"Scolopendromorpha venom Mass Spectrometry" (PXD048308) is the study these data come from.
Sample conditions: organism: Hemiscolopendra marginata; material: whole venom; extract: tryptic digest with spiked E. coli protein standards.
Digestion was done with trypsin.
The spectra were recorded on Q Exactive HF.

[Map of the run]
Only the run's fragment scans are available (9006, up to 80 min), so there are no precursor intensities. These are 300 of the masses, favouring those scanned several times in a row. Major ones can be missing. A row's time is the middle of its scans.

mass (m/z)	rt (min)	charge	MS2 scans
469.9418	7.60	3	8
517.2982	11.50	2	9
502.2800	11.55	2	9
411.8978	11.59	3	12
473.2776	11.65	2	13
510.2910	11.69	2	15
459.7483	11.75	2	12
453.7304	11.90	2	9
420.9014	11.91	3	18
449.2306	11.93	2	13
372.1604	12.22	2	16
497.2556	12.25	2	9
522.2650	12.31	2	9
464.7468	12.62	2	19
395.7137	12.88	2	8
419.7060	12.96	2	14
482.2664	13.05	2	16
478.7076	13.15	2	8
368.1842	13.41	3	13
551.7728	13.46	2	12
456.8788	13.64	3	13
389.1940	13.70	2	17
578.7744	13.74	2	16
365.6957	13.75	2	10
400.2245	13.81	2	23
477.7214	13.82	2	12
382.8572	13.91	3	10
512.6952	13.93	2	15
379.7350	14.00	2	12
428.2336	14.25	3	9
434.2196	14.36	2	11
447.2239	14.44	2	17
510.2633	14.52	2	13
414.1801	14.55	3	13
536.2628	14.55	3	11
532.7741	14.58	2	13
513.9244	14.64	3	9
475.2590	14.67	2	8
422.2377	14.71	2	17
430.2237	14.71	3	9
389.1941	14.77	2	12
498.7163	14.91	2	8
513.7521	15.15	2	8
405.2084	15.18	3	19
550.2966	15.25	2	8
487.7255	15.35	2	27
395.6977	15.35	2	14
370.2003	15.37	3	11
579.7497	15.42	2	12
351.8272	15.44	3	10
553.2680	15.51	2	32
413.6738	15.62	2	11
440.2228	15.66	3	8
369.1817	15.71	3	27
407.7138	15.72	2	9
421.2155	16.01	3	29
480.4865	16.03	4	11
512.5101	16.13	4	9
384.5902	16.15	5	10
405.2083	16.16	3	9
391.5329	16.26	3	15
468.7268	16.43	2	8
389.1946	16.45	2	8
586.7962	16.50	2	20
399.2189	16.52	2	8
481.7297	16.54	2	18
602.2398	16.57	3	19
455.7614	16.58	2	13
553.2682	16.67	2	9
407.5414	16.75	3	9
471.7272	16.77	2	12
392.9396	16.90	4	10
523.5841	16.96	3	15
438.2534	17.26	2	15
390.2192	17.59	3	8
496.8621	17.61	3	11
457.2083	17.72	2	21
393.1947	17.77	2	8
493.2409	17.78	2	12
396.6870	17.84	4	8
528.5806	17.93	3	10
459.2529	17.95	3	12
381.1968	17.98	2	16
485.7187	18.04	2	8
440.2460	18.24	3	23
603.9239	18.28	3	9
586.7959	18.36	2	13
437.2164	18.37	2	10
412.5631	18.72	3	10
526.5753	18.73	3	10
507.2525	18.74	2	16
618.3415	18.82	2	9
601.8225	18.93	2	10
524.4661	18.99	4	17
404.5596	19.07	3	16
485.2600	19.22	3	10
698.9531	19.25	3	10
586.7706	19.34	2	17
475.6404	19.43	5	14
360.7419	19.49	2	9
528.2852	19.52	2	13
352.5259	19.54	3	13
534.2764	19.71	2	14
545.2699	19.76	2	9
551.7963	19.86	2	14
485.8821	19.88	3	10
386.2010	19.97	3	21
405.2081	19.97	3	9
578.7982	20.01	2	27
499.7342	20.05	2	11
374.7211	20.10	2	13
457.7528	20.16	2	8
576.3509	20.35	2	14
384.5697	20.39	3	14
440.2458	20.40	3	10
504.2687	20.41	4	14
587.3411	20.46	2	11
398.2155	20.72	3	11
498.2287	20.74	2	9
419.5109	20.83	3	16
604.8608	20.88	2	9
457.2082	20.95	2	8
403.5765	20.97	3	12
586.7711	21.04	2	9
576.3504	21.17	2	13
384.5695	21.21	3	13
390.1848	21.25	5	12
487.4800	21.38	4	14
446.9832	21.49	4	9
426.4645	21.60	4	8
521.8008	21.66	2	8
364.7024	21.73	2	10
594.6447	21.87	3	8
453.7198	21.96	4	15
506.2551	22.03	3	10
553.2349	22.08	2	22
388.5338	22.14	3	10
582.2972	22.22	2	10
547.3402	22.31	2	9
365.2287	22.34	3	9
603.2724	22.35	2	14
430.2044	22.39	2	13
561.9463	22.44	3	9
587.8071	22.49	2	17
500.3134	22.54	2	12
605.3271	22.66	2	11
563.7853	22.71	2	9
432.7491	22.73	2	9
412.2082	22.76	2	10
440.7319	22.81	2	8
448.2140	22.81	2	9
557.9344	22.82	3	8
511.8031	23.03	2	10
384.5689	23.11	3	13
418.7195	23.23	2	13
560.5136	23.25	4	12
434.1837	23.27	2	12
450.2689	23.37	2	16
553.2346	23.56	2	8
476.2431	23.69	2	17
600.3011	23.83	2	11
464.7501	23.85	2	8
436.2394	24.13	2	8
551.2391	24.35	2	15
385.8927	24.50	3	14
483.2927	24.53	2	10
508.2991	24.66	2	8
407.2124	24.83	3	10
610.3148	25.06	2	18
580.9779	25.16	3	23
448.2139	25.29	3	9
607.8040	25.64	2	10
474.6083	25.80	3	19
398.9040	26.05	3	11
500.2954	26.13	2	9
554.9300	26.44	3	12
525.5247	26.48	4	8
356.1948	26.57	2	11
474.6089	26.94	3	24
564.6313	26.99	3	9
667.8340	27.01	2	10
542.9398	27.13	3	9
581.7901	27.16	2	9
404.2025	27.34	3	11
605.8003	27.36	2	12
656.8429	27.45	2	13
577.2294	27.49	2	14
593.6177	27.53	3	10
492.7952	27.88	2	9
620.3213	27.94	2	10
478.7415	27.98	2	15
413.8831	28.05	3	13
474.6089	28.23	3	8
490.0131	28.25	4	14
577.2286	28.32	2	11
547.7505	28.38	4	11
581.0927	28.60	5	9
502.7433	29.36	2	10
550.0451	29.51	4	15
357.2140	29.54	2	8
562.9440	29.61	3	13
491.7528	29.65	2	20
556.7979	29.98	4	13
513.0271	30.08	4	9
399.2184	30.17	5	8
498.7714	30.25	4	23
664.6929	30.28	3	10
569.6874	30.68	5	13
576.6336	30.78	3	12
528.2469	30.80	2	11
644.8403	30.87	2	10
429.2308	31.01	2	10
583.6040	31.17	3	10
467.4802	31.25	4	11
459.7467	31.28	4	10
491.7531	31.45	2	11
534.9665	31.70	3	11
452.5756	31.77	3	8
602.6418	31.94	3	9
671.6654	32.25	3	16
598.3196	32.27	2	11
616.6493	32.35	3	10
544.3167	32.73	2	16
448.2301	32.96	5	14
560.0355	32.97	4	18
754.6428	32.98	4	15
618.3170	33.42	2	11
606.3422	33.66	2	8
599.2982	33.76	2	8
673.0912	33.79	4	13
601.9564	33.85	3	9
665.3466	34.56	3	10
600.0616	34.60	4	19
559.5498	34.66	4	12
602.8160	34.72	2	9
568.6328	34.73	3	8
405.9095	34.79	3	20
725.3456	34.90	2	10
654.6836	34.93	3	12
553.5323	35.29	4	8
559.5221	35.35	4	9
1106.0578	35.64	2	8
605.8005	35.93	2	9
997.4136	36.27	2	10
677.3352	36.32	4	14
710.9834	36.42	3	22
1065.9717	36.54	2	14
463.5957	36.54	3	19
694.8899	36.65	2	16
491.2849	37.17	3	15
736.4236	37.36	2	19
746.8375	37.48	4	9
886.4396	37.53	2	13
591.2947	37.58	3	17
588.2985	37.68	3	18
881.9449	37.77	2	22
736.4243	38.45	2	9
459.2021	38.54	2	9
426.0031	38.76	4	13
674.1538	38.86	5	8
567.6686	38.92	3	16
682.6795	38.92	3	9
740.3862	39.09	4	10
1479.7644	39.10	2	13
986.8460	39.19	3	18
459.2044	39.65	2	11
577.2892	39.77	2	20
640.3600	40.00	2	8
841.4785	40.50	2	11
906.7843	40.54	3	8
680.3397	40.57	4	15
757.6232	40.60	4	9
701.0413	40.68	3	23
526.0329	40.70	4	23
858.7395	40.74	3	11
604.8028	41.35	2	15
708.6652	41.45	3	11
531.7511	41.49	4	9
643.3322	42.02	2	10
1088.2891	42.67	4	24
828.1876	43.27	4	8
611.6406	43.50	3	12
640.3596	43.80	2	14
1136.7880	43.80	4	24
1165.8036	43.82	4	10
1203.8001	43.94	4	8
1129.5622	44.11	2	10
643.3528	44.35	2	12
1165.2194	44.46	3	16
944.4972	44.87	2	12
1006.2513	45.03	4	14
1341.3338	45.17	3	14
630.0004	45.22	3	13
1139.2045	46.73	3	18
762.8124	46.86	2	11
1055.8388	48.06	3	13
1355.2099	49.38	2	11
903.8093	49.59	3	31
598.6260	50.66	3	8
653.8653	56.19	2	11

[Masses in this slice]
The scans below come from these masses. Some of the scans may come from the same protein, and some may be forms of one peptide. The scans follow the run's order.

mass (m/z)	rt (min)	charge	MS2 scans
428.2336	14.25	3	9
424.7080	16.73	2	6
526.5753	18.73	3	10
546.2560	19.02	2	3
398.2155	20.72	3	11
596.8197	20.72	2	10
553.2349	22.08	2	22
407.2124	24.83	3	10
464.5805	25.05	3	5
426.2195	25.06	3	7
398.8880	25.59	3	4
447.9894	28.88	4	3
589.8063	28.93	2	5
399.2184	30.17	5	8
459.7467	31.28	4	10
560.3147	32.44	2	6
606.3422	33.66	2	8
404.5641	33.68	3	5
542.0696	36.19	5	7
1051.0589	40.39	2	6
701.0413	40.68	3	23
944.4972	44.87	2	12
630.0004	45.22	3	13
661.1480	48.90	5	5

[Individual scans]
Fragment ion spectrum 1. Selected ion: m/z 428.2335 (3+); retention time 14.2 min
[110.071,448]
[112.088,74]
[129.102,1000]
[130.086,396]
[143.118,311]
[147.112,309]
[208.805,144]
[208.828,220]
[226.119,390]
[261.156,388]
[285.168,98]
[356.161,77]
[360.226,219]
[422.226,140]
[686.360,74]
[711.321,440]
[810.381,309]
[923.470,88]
Peak annotations: [(147.112, "y1 +K"), (261.156, "y2 +N"), (360.226, "y3 +V"), (285.168, "b2 +RQ"), (422.226, "b3 +H"), (711.321, "b6 +SSD"), (356.161, "b6²⁺"), (810.381, "b7 +V"), (923.470, "b8 +I"), (129.102, "y1-H2O"), (130.086, "y1-NH3"), (110.071, "Imm-H"), (112.088, "Imm-R-NH3")]
Likeliest peptide: RQHSSDVIVNK
Estimated confidence: 99%
Alternatives: nothing close

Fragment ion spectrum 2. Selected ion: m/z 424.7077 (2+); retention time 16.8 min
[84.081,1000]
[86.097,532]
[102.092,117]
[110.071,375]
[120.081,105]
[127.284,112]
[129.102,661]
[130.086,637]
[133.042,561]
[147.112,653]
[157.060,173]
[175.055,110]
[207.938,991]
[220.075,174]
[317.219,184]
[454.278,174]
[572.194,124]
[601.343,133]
Peak annotations: [(147.112, "y1 +K"), (317.219, "y3 +GI"), (454.278, "y4 +H"), (601.343, "y5 +F"), (129.102, "y1-H2O"), (130.086, "y1-NH3"), (133.042, "a1"), (220.075, "a2"), (84.081, "Imm-K-NH3"), (86.097, "Imm-L/I"), (110.071, "Imm-H"), (120.081, "Imm-F")]
Likeliest peptide: C[Carbamidomethyl]SFHGIK
Estimated confidence: 99%
Alternatives: nothing close

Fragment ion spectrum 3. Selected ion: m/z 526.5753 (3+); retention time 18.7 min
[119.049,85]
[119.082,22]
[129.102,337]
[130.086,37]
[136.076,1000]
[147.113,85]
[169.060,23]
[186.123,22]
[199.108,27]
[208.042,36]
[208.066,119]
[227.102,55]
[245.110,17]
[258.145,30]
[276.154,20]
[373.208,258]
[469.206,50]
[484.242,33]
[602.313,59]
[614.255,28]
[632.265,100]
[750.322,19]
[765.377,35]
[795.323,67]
Peak annotations: [(147.113, "y1 +K"), (276.154, "y2 +E"), (373.208, "y3 +P"), (602.313, "y5 +TQ"), (765.377, "y6 +Y"), (129.102, "y1-H2O"), (130.086, "y1-NH3"), (258.145, "y2-H2O"), (484.242, "y4-NH3"), (169.060, "b2-H2O"), (469.206, "b5-H2O"), (632.265, "b6-H2O"), (795.323, "b7-H2O"), (186.123, "int. GK"), (199.108, "int. PE-CO"), (227.102, "int. PE"), (136.076, "Imm-Y")]
Likeliest peptide: EGDGKYYYTQPEK
Estimated confidence: 90%
Alternatives: nothing close

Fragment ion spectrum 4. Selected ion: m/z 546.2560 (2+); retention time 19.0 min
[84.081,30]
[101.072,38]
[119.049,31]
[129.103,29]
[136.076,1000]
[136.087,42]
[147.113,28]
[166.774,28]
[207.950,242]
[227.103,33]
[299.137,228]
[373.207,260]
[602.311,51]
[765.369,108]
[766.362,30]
Relative to scan 3, the neutral mass is about 486.21 Da lighter. Shared peaks include that scan's y1, y3, y5 and y6.
Peak annotations: [(147.113, "y1 +K"), (373.207, "y3 +PE"), (602.311, "y5 +TQ"), (765.369, "y6 +Y"), (129.103, "y1-H2O"), (299.137, "a2"), (227.103, "int. PE"), (84.081, "Imm-K-NH3"), (101.072, "Imm-Q"), (136.076, "Imm-Y")]
Likeliest peptide: YYYTQPEK
Estimated confidence: 99%
Alternatives: nothing close

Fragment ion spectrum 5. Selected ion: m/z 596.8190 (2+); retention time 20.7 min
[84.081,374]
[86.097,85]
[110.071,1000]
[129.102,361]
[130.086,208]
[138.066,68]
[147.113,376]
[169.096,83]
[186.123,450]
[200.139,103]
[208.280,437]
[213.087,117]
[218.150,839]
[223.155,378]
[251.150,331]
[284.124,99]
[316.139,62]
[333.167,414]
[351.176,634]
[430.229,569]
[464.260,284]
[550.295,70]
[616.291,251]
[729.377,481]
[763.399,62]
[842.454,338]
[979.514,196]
Peak annotations: [(147.113, "y1 +K"), (218.150, "y2 +A"), (430.229, "y4 +PD"), (616.291, "y6 +GE"), (729.377, "y7 +I"), (842.454, "y8 +I"), (979.514, "y9 +H"), (351.176, "b3 +NVH"), (464.260, "b4 +I"), (763.399, "b7 +IGE"), (129.102, "y1-H2O"), (130.086, "y1-NH3"), (200.139, "y2-H2O"), (333.167, "b3-H2O"), (186.123, "a2"), (213.087, "int. PD"), (223.155, "int. HI-CO"), (251.150, "int. HI"), (284.124, "int. GEP"), (84.081, "Imm-K-NH3"), (86.097, "Imm-L/I"), (110.071, "Imm-H")]
Likeliest peptide: NVHIIGEPDAK
Estimated confidence: 99%
Alternatives: nothing close

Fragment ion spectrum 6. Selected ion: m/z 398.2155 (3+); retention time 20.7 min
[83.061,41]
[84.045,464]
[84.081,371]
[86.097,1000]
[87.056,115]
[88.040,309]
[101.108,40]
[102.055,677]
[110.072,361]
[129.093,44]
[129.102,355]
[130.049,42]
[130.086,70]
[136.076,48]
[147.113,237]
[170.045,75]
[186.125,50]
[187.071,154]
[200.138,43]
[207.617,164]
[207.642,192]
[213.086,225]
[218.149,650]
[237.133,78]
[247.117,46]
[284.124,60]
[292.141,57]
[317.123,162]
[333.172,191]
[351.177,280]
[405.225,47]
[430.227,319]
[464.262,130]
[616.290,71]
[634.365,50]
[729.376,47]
Same neutral mass as scan 5, at another charge and at about the same time. Shared peaks include that scan's b3, b4, y1, y2, y4, y6 and y7.
Peak annotations: [(147.113, "y1 +K"), (218.149, "y2 +A"), (333.172, "y3 +D"), (430.227, "y4 +P"), (616.290, "y6 +GE"), (729.376, "y7 +I"), (351.177, "b3 +NVH"), (464.262, "b4 +I"), (634.365, "b6 +IG"), (129.102, "y1-H2O"), (130.086, "y1-NH3"), (200.138, "y2-H2O"), (87.056, "a1"), (186.125, "a2"), (187.071, "int. GE"), (213.086, "int. PD"), (237.133, "int. VH"), (284.124, "int. GEP"), (84.045, "Imm-E-H2O"), (84.081, "Imm-K-NH3"), (86.097, "Imm-L/I"), (88.040, "Imm-D"), (101.108, "Imm-K"), (102.055, "Imm-E"), (110.072, "Imm-H")]
Likeliest peptide: NVHIIGEPDAK
Estimated confidence: 99%
Alternatives: nothing close

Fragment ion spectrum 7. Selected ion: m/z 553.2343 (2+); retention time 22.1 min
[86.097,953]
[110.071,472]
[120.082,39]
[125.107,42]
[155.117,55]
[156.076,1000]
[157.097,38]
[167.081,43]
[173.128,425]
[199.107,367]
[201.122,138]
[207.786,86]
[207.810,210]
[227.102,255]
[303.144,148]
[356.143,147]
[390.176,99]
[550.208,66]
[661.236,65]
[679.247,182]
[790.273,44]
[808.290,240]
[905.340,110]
Peak annotations: [(156.076, "y1 +H"), (303.144, "y2 +F"), (390.176, "y3 +S"), (550.208, "y4 +C[Carbamidomethyl]"), (679.247, "y5 +E"), (808.290, "y6 +E"), (905.340, "y7 +P"), (201.122, "b2 +LS"), (661.236, "y5-H2O"), (790.273, "y6-H2O"), (173.128, "a2"), (199.107, "int. PE-CO"), (227.102, "int. PE"), (356.143, "int. PEE"), (86.097, "Imm-L/I"), (110.071, "Imm-H"), (120.082, "Imm-F")]
Likeliest peptide: LSPEEC[Carbamidomethyl]SFH
Estimated confidence: 99%
Alternatives: nothing close

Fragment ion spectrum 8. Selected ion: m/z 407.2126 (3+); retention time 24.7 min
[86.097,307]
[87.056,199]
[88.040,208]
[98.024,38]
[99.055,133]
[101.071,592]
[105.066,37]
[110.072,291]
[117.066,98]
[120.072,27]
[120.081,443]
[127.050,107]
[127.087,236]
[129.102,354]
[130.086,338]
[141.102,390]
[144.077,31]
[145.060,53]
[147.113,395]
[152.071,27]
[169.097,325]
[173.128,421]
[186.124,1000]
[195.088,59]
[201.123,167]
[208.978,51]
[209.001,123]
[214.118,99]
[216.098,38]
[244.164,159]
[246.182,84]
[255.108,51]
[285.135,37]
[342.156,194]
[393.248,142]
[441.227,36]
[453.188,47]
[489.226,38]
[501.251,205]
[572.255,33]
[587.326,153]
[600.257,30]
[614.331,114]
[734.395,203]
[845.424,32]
Peak annotations: [(147.113, "y1 +K"), (246.182, "y2 +V"), (393.248, "y3 +F"), (587.326, "y5 +GH"), (734.395, "y6 +F"), (214.118, "b2 +NV"), (129.102, "y1-H2O"), (130.086, "y1-NH3"), (845.424, "y7-NH3"), (87.056, "a1"), (186.124, "a2"), (117.066, "int. GS-CO"), (127.050, "int. GS-H2O"), (145.060, "int. GS"), (195.088, "int. GH"), (216.098, "int. SQ"), (285.135, "int. HF"), (342.156, "int. FGH"), (489.226, "int. FGHF"), (101.071, "Imm-Q"), (110.072, "Imm-H"), (120.081, "Imm-F")]
Likeliest peptide: NVGSQFGHFVK
Estimated confidence: 99%
Alternatives: nothing close

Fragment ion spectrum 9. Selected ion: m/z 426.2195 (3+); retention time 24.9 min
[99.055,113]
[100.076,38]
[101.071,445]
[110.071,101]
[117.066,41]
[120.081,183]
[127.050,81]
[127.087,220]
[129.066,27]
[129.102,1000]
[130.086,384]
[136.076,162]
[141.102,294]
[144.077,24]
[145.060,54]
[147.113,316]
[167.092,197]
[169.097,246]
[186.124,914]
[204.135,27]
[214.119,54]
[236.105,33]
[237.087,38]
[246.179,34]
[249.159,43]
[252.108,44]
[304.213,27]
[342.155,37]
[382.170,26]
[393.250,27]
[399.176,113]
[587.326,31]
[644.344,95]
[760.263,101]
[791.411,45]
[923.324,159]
Relative to scan 8, the neutral mass is about 57.02 Da heavier. Recurring here: that scan's b2, y1, y2 and y3. Shifted by that mass: scan 8's y5 to 644.344, y6 to 791.411.
Peak annotations: [(147.113, "y1 +K"), (246.179, "y2 +V"), (393.250, "y3 +F"), (587.326, "y4 +H[Carbamidomethyl]"), (644.344, "y5 +G"), (791.411, "y6 +F"), (214.119, "b2 +NV"), (129.102, "y1-H2O"), (130.086, "y1-NH3"), (186.124, "a2"), (399.176, "int. FGH[Carbamidomethyl]"), (101.071, "Imm-Q"), (110.071, "Imm-H"), (120.081, "Imm-F")]
Likeliest peptide: NVGSQFGH[Carbamidomethyl]FVK
Estimated confidence: 90%
Alternatives: nothing close

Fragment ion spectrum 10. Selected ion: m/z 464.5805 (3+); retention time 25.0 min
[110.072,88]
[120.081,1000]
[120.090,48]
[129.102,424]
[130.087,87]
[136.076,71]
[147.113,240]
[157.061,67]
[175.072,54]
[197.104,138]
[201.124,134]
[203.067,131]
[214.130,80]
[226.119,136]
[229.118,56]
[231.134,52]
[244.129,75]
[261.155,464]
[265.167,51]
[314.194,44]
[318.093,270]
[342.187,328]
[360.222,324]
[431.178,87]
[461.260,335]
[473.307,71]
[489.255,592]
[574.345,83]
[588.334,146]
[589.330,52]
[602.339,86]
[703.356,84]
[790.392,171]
Peak annotations: [(147.113, "y1 +K"), (261.155, "y2 +N"), (360.222, "y3 +V"), (473.307, "y4 +I"), (588.334, "y5 +D"), (703.356, "y6 +D"), (790.392, "y7 +S"), (214.130, "b2 +GR"), (342.187, "b3 +Q"), (489.255, "b4 +F"), (602.339, "b5 +L"), (129.102, "y1-H2O"), (130.087, "y1-NH3"), (244.129, "y2-NH3"), (197.104, "b2-NH3"), (314.194, "a3"), (461.260, "a4"), (574.345, "a5"), (175.072, "int. SD-CO"), (201.124, "int. LS"), (203.067, "int. SD"), (229.118, "int. DI"), (318.093, "int. SDD"), (431.178, "int. LSDD"), (120.081, "Imm-F")]
Likeliest peptide: GRQFLSDDIVNK
Estimated confidence: 99%
Alternatives: nothing close

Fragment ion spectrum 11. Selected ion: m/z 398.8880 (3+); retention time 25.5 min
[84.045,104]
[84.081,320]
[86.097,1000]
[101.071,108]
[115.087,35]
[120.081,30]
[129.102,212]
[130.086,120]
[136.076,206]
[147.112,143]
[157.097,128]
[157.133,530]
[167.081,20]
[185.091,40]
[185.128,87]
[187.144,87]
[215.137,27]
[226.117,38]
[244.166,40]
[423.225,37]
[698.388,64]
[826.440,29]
Peak annotations: [(147.112, "y1 +K"), (423.225, "y3 +FE"), (698.388, "y5 +FK"), (826.440, "y6 +Q"), (185.128, "b2 +AL"), (129.102, "y1-H2O"), (130.086, "y1-NH3"), (157.133, "a2"), (244.166, "a3"), (157.097, "int. SP-CO"), (167.081, "int. SP-H2O"), (185.091, "int. SP"), (226.117, "int. PQ"), (84.045, "Imm-E-H2O"), (84.081, "Imm-K-NH3"), (86.097, "Imm-L/I"), (101.071, "Imm-Q"), (120.081, "Imm-F")]
Likeliest peptide: ALSPQFKFEK
Estimated confidence: 99%
Alternatives: nothing close

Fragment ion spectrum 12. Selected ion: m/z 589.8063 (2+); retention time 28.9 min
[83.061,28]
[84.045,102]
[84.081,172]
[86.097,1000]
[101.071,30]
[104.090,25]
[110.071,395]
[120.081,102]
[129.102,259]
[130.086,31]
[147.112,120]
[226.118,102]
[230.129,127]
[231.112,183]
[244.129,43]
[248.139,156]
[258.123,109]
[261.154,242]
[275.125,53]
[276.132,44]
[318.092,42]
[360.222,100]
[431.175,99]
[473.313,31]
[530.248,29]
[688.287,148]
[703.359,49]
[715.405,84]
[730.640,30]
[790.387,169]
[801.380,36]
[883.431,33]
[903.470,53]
Relative to scan 10, the neutral mass is about 213.12 Da lighter. Recurring here: scan 10's y1, y2, y3, y4, y6 and y7. Shifted by that mass: that scan's b4 to 276.132 (b2 here).
Peak annotations: [(147.112, "y1 +K"), (261.154, "y2 +N"), (360.222, "y3 +V"), (473.313, "y4 +I"), (703.359, "y6 +DD"), (790.387, "y7 +S"), (903.470, "y8 +L"), (276.132, "b2 +QF"), (129.102, "y1-H2O"), (130.086, "y1-NH3"), (244.129, "y2-NH3"), (258.123, "b2-H2O"), (688.287, "b6-H2O"), (801.380, "b7-H2O"), (101.071, "a1"), (248.139, "a2"), (318.092, "int. SDD"), (431.175, "int. LSDD"), (84.045, "Imm-Q-NH3"), (84.081, "Imm-K-NH3"), (86.097, "Imm-L/I"), (120.081, "Imm-F")]
Likeliest peptide: QFLSDDIVNK
Estimated confidence: 99%
Alternatives: nothing close

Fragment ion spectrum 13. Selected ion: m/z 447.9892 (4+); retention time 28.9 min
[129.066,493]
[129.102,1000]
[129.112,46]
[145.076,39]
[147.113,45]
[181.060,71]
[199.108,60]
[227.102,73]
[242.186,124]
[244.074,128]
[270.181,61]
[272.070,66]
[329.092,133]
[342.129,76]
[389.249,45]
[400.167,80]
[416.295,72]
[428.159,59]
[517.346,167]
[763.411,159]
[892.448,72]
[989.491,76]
Peak annotations: [(147.113, "y1 +K"), (416.295, "y3 +IR"), (517.346, "y4 +T"), (763.411, "y6 +DM"), (892.448, "y7 +E"), (989.491, "y8 +P"), (129.102, "y1-H2O"), (272.070, "b2-H2O"), (329.092, "b3-H2O"), (428.159, "b4-H2O"), (270.181, "int. GVI"), (342.129, "int. PED"), (129.112, "Imm-R")]
Likeliest peptide: EC[Carbamidomethyl]GVIKLPEDMTIRK
Estimated confidence: 90%
Alternatives: nothing close

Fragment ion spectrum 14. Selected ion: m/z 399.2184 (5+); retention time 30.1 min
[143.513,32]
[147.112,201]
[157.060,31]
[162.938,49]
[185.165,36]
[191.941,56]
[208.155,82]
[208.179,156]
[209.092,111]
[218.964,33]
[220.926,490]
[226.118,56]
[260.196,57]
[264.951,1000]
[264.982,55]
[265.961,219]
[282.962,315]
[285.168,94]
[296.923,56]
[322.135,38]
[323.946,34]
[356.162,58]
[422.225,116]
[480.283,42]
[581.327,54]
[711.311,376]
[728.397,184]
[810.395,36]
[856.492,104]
Compared with scan 1, this peptide measures about 709.38 Da heavier. Recurring here: scan 1's b2, b3, b6, b6²⁺, b7 and y1.
Peak annotations: [(147.112, "y1 +K"), (260.196, "y2 +L"), (480.283, "y4 +GY"), (581.327, "y5 +T"), (728.397, "y6 +F"), (856.492, "y7 +K"), (285.168, "b2 +RQ"), (422.225, "b3 +H"), (711.311, "b6 +SSD"), (356.162, "b6²⁺"), (810.395, "b7 +V")]
Likeliest peptide: RQHSSDVIVNKFTGYLK
Estimated confidence: 99%
Alternatives: nothing close

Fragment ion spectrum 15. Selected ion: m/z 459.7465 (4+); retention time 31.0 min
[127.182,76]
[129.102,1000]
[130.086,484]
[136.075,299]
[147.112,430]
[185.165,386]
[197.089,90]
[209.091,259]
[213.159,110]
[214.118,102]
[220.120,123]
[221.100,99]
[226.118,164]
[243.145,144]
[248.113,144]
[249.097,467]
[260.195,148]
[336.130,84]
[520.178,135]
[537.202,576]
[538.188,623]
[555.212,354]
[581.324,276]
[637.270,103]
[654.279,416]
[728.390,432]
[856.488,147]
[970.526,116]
Against scan 14, this peptide measures about 156.10 Da lighter. Shared peaks include that scan's y1, y2, y5, y6 and y7. Shifted by that mass: that scan's b6 to 555.212 (b5 here).
Peak annotations: [(147.112, "y1 +K"), (260.195, "y2 +L"), (581.324, "y5 +TGY"), (728.390, "y6 +F"), (856.488, "y7 +K"), (970.526, "y8 +N"), (555.212, "b5"), (654.279, "b6 +V"), (129.102, "y1-H2O"), (130.086, "y1-NH3"), (248.113, "b2-H2O"), (249.097, "b2-NH3"), (336.130, "b3-NH3"), (537.202, "b5-H2O"), (538.188, "b5-NH3"), (185.165, "int. VI-CO"), (213.159, "int. VI"), (214.118, "int. VN"), (243.145, "int. NK"), (136.075, "Imm-Y")]
Likeliest peptide: QHSSDVIVNKFTGYLK
Estimated confidence: 99%
Alternatives: nothing close

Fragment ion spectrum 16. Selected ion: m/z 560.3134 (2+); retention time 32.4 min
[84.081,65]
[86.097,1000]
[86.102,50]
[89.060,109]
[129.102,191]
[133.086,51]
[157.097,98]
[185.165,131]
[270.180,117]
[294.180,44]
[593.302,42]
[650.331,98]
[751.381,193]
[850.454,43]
Peak annotations: [(294.180, "y2 +FK"), (593.302, "y5 +PAM"), (650.331, "y6 +G"), (751.381, "y7 +T"), (850.454, "y8 +V"), (157.097, "b2 +GV"), (270.180, "b3 +I"), (129.102, "a2"), (84.081, "Imm-K-NH3"), (86.097, "Imm-L/I")]
Likeliest peptide: GVIVTGPAMFK
Estimated confidence: 99%
Alternatives: nothing close

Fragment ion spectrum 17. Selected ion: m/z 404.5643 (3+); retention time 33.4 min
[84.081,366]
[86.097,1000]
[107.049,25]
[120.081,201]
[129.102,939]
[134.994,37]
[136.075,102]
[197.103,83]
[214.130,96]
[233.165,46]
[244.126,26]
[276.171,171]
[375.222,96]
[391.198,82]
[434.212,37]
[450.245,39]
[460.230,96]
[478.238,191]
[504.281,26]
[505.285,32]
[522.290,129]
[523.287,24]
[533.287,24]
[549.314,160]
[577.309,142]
Peak annotations: [(375.222, "y3 +KDL"), (522.290, "y4 +F"), (214.130, "b2 +GR"), (478.238, "b4 +YT"), (577.309, "b5 +V"), (504.281, "y4-H2O"), (197.103, "b2-NH3"), (460.230, "b4-H2O"), (450.245, "a4"), (549.314, "a5"), (276.171, "int. FK"), (391.198, "int. FKD"), (84.081, "Imm-K-NH3"), (86.097, "Imm-L/I"), (120.081, "Imm-F"), (136.075, "Imm-Y")]
Likeliest peptide: GRYTVIFKDL
Estimated confidence: 99%
Alternatives: nothing close

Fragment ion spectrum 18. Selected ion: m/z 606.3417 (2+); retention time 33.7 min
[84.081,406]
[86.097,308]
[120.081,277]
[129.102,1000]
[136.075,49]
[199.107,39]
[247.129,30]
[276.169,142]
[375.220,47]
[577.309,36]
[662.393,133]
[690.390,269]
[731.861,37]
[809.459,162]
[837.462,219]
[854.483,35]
Peak annotations: [(247.129, "y2 +DL"), (375.220, "y3 +K"), (577.309, "b5"), (690.390, "b6 +I"), (837.462, "b7 +F"), (84.081, "Imm-K-NH3"), (86.097, "Imm-L/I"), (120.081, "Imm-F"), (136.075, "Imm-Y")]
Likeliest peptide: GRYTVIFKDL
Estimated confidence: 90%
Alternatives: nothing close

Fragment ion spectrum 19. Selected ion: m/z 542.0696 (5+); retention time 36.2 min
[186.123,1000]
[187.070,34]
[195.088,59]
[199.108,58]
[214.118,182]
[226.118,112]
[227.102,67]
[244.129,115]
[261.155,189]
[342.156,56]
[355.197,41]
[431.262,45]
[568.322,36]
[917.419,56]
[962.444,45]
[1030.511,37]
Peak annotations: [(261.155, "y2 +KN"), (431.262, "y4 +GI"), (568.322, "y5 +H"), (962.444, "y8 +C[Carbamidomethyl]SF"), (214.118, "b2 +NV"), (244.129, "y2-NH3"), (186.123, "a2"), (195.088, "int. GH"), (199.108, "int. PE-CO"), (227.102, "int. PE"), (342.156, "int. FGH"), (355.197, "int. PEK")]
Likeliest peptide: NVGSQFGHFVGIFPEKC[Carbamidomethyl]SFHGIKN
Estimated confidence: 60%
Alternatives: nothing close

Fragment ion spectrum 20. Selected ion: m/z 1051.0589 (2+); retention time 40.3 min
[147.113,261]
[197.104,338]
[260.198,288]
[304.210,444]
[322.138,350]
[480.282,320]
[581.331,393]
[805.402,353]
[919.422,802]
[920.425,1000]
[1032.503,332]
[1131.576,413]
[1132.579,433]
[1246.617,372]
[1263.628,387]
Peak annotations: [(147.113, "y1 +K"), (260.198, "y2 +L"), (480.282, "y4 +GY"), (581.331, "y5 +T"), (919.422, "b8"), (1032.503, "b9 +I"), (1131.576, "b10 +V"), (197.104, "b2-NH3"), (322.138, "int. TGY"), (1132.579, "b10 isotope")]
Likeliest peptide: GRQFLSDDIVNKFTGYLK
Estimated confidence: 90%
Alternatives: nothing close

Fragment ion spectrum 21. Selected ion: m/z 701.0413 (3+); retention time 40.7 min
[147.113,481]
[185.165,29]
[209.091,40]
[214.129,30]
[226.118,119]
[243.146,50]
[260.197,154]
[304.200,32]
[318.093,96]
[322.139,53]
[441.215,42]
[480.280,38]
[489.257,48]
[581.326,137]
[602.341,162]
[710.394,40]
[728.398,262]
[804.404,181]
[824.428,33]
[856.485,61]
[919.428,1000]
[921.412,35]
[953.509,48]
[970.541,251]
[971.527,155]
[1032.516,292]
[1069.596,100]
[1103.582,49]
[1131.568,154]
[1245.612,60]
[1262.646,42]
Same neutral mass as scan 20, at another charge and at about the same time. Recurring here: scan 20's b8, b9, b10, y1, y2, y4 and y5.
Peak annotations: [(147.113, "y1 +K"), (260.197, "y2 +L"), (480.280, "y4 +GY"), (581.326, "y5 +T"), (728.398, "y6 +F"), (856.485, "y7 +K"), (970.541, "y8 +N"), (1069.596, "y9 +V"), (214.129, "b2 +GR"), (489.257, "b4 +QF"), (602.341, "b5 +L"), (804.404, "b7 +SD"), (919.428, "b8 +D"), (1032.516, "b9 +I"), (1131.568, "b10 +V"), (1245.612, "b11 +N"), (710.394, "y6-H2O"), (953.509, "y8-NH3"), (1103.582, "a10"), (243.146, "int. NK"), (318.093, "int. SDD"), (322.139, "int. TGY")]
Likeliest peptide: GRQFLSDDIVNKFTGYLK
Estimated confidence: 99%
Alternatives: nothing close

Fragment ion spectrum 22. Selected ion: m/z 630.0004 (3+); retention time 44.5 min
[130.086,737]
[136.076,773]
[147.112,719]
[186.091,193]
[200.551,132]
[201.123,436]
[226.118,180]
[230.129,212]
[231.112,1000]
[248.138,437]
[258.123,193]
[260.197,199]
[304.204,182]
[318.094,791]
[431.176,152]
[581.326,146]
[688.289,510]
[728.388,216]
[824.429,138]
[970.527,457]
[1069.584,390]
Compared with scan 21, this peptide measures about 213.12 Da lighter. Shared peaks include scan 21's y1, y2, y5, y6, y8 and y9.
Peak annotations: [(147.112, "y1 +K"), (260.197, "y2 +L"), (581.326, "y5 +TGY"), (728.388, "y6 +F"), (970.527, "y8 +NK"), (1069.584, "y9 +V"), (130.086, "y1-NH3"), (258.123, "b2-H2O"), (688.289, "b6-H2O"), (248.138, "a2"), (201.123, "int. LS"), (431.176, "int. LSDD"), (136.076, "Imm-Y")]
Likeliest peptide: QFLSDDIVNKFTGYLK
Estimated confidence: 90%
Alternatives: nothing close

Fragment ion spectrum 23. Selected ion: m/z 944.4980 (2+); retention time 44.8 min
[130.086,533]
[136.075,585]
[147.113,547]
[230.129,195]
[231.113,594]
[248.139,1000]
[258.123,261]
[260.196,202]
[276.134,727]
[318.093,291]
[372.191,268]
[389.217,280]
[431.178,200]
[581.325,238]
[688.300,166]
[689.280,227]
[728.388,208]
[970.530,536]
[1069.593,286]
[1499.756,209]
Same neutral mass as scan 22, at another charge and at about the same time. The peaks in common include scan 22's y1, y2, y5, y6, y8 and y9.
Peak annotations: [(147.113, "y1 +K"), (260.196, "y2 +L"), (581.325, "y5 +TGY"), (728.388, "y6 +F"), (970.530, "y8 +NK"), (1069.593, "y9 +V"), (1499.756, "y13"), (276.134, "b2 +QF"), (389.217, "b3 +L"), (130.086, "y1-NH3"), (258.123, "b2-H2O"), (372.191, "b3-NH3"), (688.300, "b6-H2O"), (689.280, "b6-NH3"), (248.139, "a2"), (318.093, "int. SDD"), (431.178, "int. LSDD"), (136.075, "Imm-Y")]
Likeliest peptide: QFLSDDIVNKFTGYLK
Estimated confidence: 99%
Alternatives: nothing close

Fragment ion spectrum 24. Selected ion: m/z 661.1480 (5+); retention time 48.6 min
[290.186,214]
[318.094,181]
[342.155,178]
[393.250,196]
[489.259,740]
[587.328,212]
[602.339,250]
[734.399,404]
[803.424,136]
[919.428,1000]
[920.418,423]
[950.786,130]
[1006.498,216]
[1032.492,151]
Against scan 21, the neutral mass is about 1200.60 Da heavier. Recurring here: that scan's b4, b5 and b8.
Peak annotations: [(393.250, "y3 +FVK"), (587.328, "y5 +GH"), (734.399, "y6 +F"), (1006.498, "y9 +GSQ"), (489.259, "b4"), (602.339, "b5 +L"), (919.428, "b8 +SDD"), (1032.492, "b9 +I"), (803.424, "y14-H2O²⁺"), (318.094, "int. SDD"), (342.155, "int. FGH")]
Likeliest peptide: GRQFLSDDIVNKFTGYLKNVGSQFGHFVK
Estimated confidence: 90%
Alternatives: nothing close

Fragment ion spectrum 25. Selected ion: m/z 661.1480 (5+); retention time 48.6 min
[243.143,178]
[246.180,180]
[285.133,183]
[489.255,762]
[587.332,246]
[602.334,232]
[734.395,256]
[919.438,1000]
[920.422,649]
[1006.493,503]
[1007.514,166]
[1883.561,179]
Same precursor as scan 24 and at about the same time. The peaks in common include that scan's b4, b5, b8, y5, y6 and y9.
Peak annotations: [(246.180, "y2 +VK"), (587.332, "y5 +GHF"), (734.395, "y6 +F"), (1006.493, "y9 +GSQ"), (489.255, "b4"), (602.334, "b5 +L"), (919.438, "b8 +SDD"), (243.143, "int. NK"), (285.133, "int. HF")]
Likeliest peptide: GRQFLSDDIVNKFTGYLKNVGSQFGHFVK
Estimated confidence: 90%
Alternatives: nothing close

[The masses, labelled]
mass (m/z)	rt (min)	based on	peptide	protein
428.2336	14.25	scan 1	RQHSSDVIVNK	Venom protein (A0A646QDJ2)
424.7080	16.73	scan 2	C[Carbamidomethyl]SFHGIK	Venom protein (A0A646QDJ2)
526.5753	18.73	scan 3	EGDGKYYYTQPEK	Venom protein (A0A646QCB8)
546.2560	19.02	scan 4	YYYTQPEK	Venom protein (A0A646QCB8)
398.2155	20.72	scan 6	NVHIIGEPDAK	Venom protein (A0A646QCE5)
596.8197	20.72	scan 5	NVHIIGEPDAK	Venom protein (A0A646QCE5)
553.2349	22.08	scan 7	LSPEEC[Carbamidomethyl]SFH	Venom protein (A0A646QCB8)
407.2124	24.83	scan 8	NVGSQFGHFVK	Venom protein (A0A646QCB8)
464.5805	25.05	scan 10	GRQFLSDDIVNK	Venom protein (A0A646QCB8)
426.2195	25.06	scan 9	NVGSQFGH[Carbamidomethyl]FVK	Venom protein (A0A646QCB8)
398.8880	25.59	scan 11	ALSPQFKFEK	Venom protein (A0A646QCE5)
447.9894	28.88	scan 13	EC[Carbamidomethyl]GVIKLPEDMTIRK	Venom protein (A0A646QCE5)
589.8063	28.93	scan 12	QFLSDDIVNK	Venom protein (A0A646QCB8)
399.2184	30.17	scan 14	RQHSSDVIVNKFTGYLK	Venom protein (A0A646QDJ2)
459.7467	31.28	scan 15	QHSSDVIVNKFTGYLK	Venom protein (A0A646QDJ2)
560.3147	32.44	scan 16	GVIVTGPAMFK	Venom protein (A0A646QCB8)
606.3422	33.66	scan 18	GRYTVIFKDL	Venom protein (A0A646QCV0)
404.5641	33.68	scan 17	GRYTVIFKDL	Venom protein (A0A646QCV0)
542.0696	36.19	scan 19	NVGSQFGHFVGIFPEKC[Carbamidomethyl]SFHGIKN (uncertain)	Venom protein (A0A646QDJ2), if the peptide is right
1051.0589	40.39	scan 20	GRQFLSDDIVNKFTGYLK	Venom protein (A0A646QCB8)
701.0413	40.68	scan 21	GRQFLSDDIVNKFTGYLK	Venom protein (A0A646QCB8)
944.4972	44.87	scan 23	QFLSDDIVNKFTGYLK	Venom protein (A0A646QCB8)
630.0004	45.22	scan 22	QFLSDDIVNKFTGYLK	Venom protein (A0A646QCB8)
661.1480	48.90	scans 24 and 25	GRQFLSDDIVNKFTGYLKNVGSQFGHFVK	Venom protein (A0A646QCB8)

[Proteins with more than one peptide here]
- Scans 1, 2, 14 and 15: 4 peptides of Venom protein (A0A646QDJ2, Hemiscolopendra marginata). These scans cover residues 142-158 and 175-181 of its 182 residues. Scan 19 may belong here too.
- Scans 3, 4, 7, 8, 9, 10, 12, 16, 20, 21, 22, 23, 24 and 25: 10 peptides of Venom protein (A0A646QCB8, Hemiscolopendra marginata). These scans cover residues 90-113 and 142-179 of its 179 residues.
- Scans 5, 6, 11 and 13: 3 peptides of Venom protein (A0A646QCE5, Hemiscolopendra marginata). These scans cover residues 39-49, 199-208 and 271-285 of its 372 residues.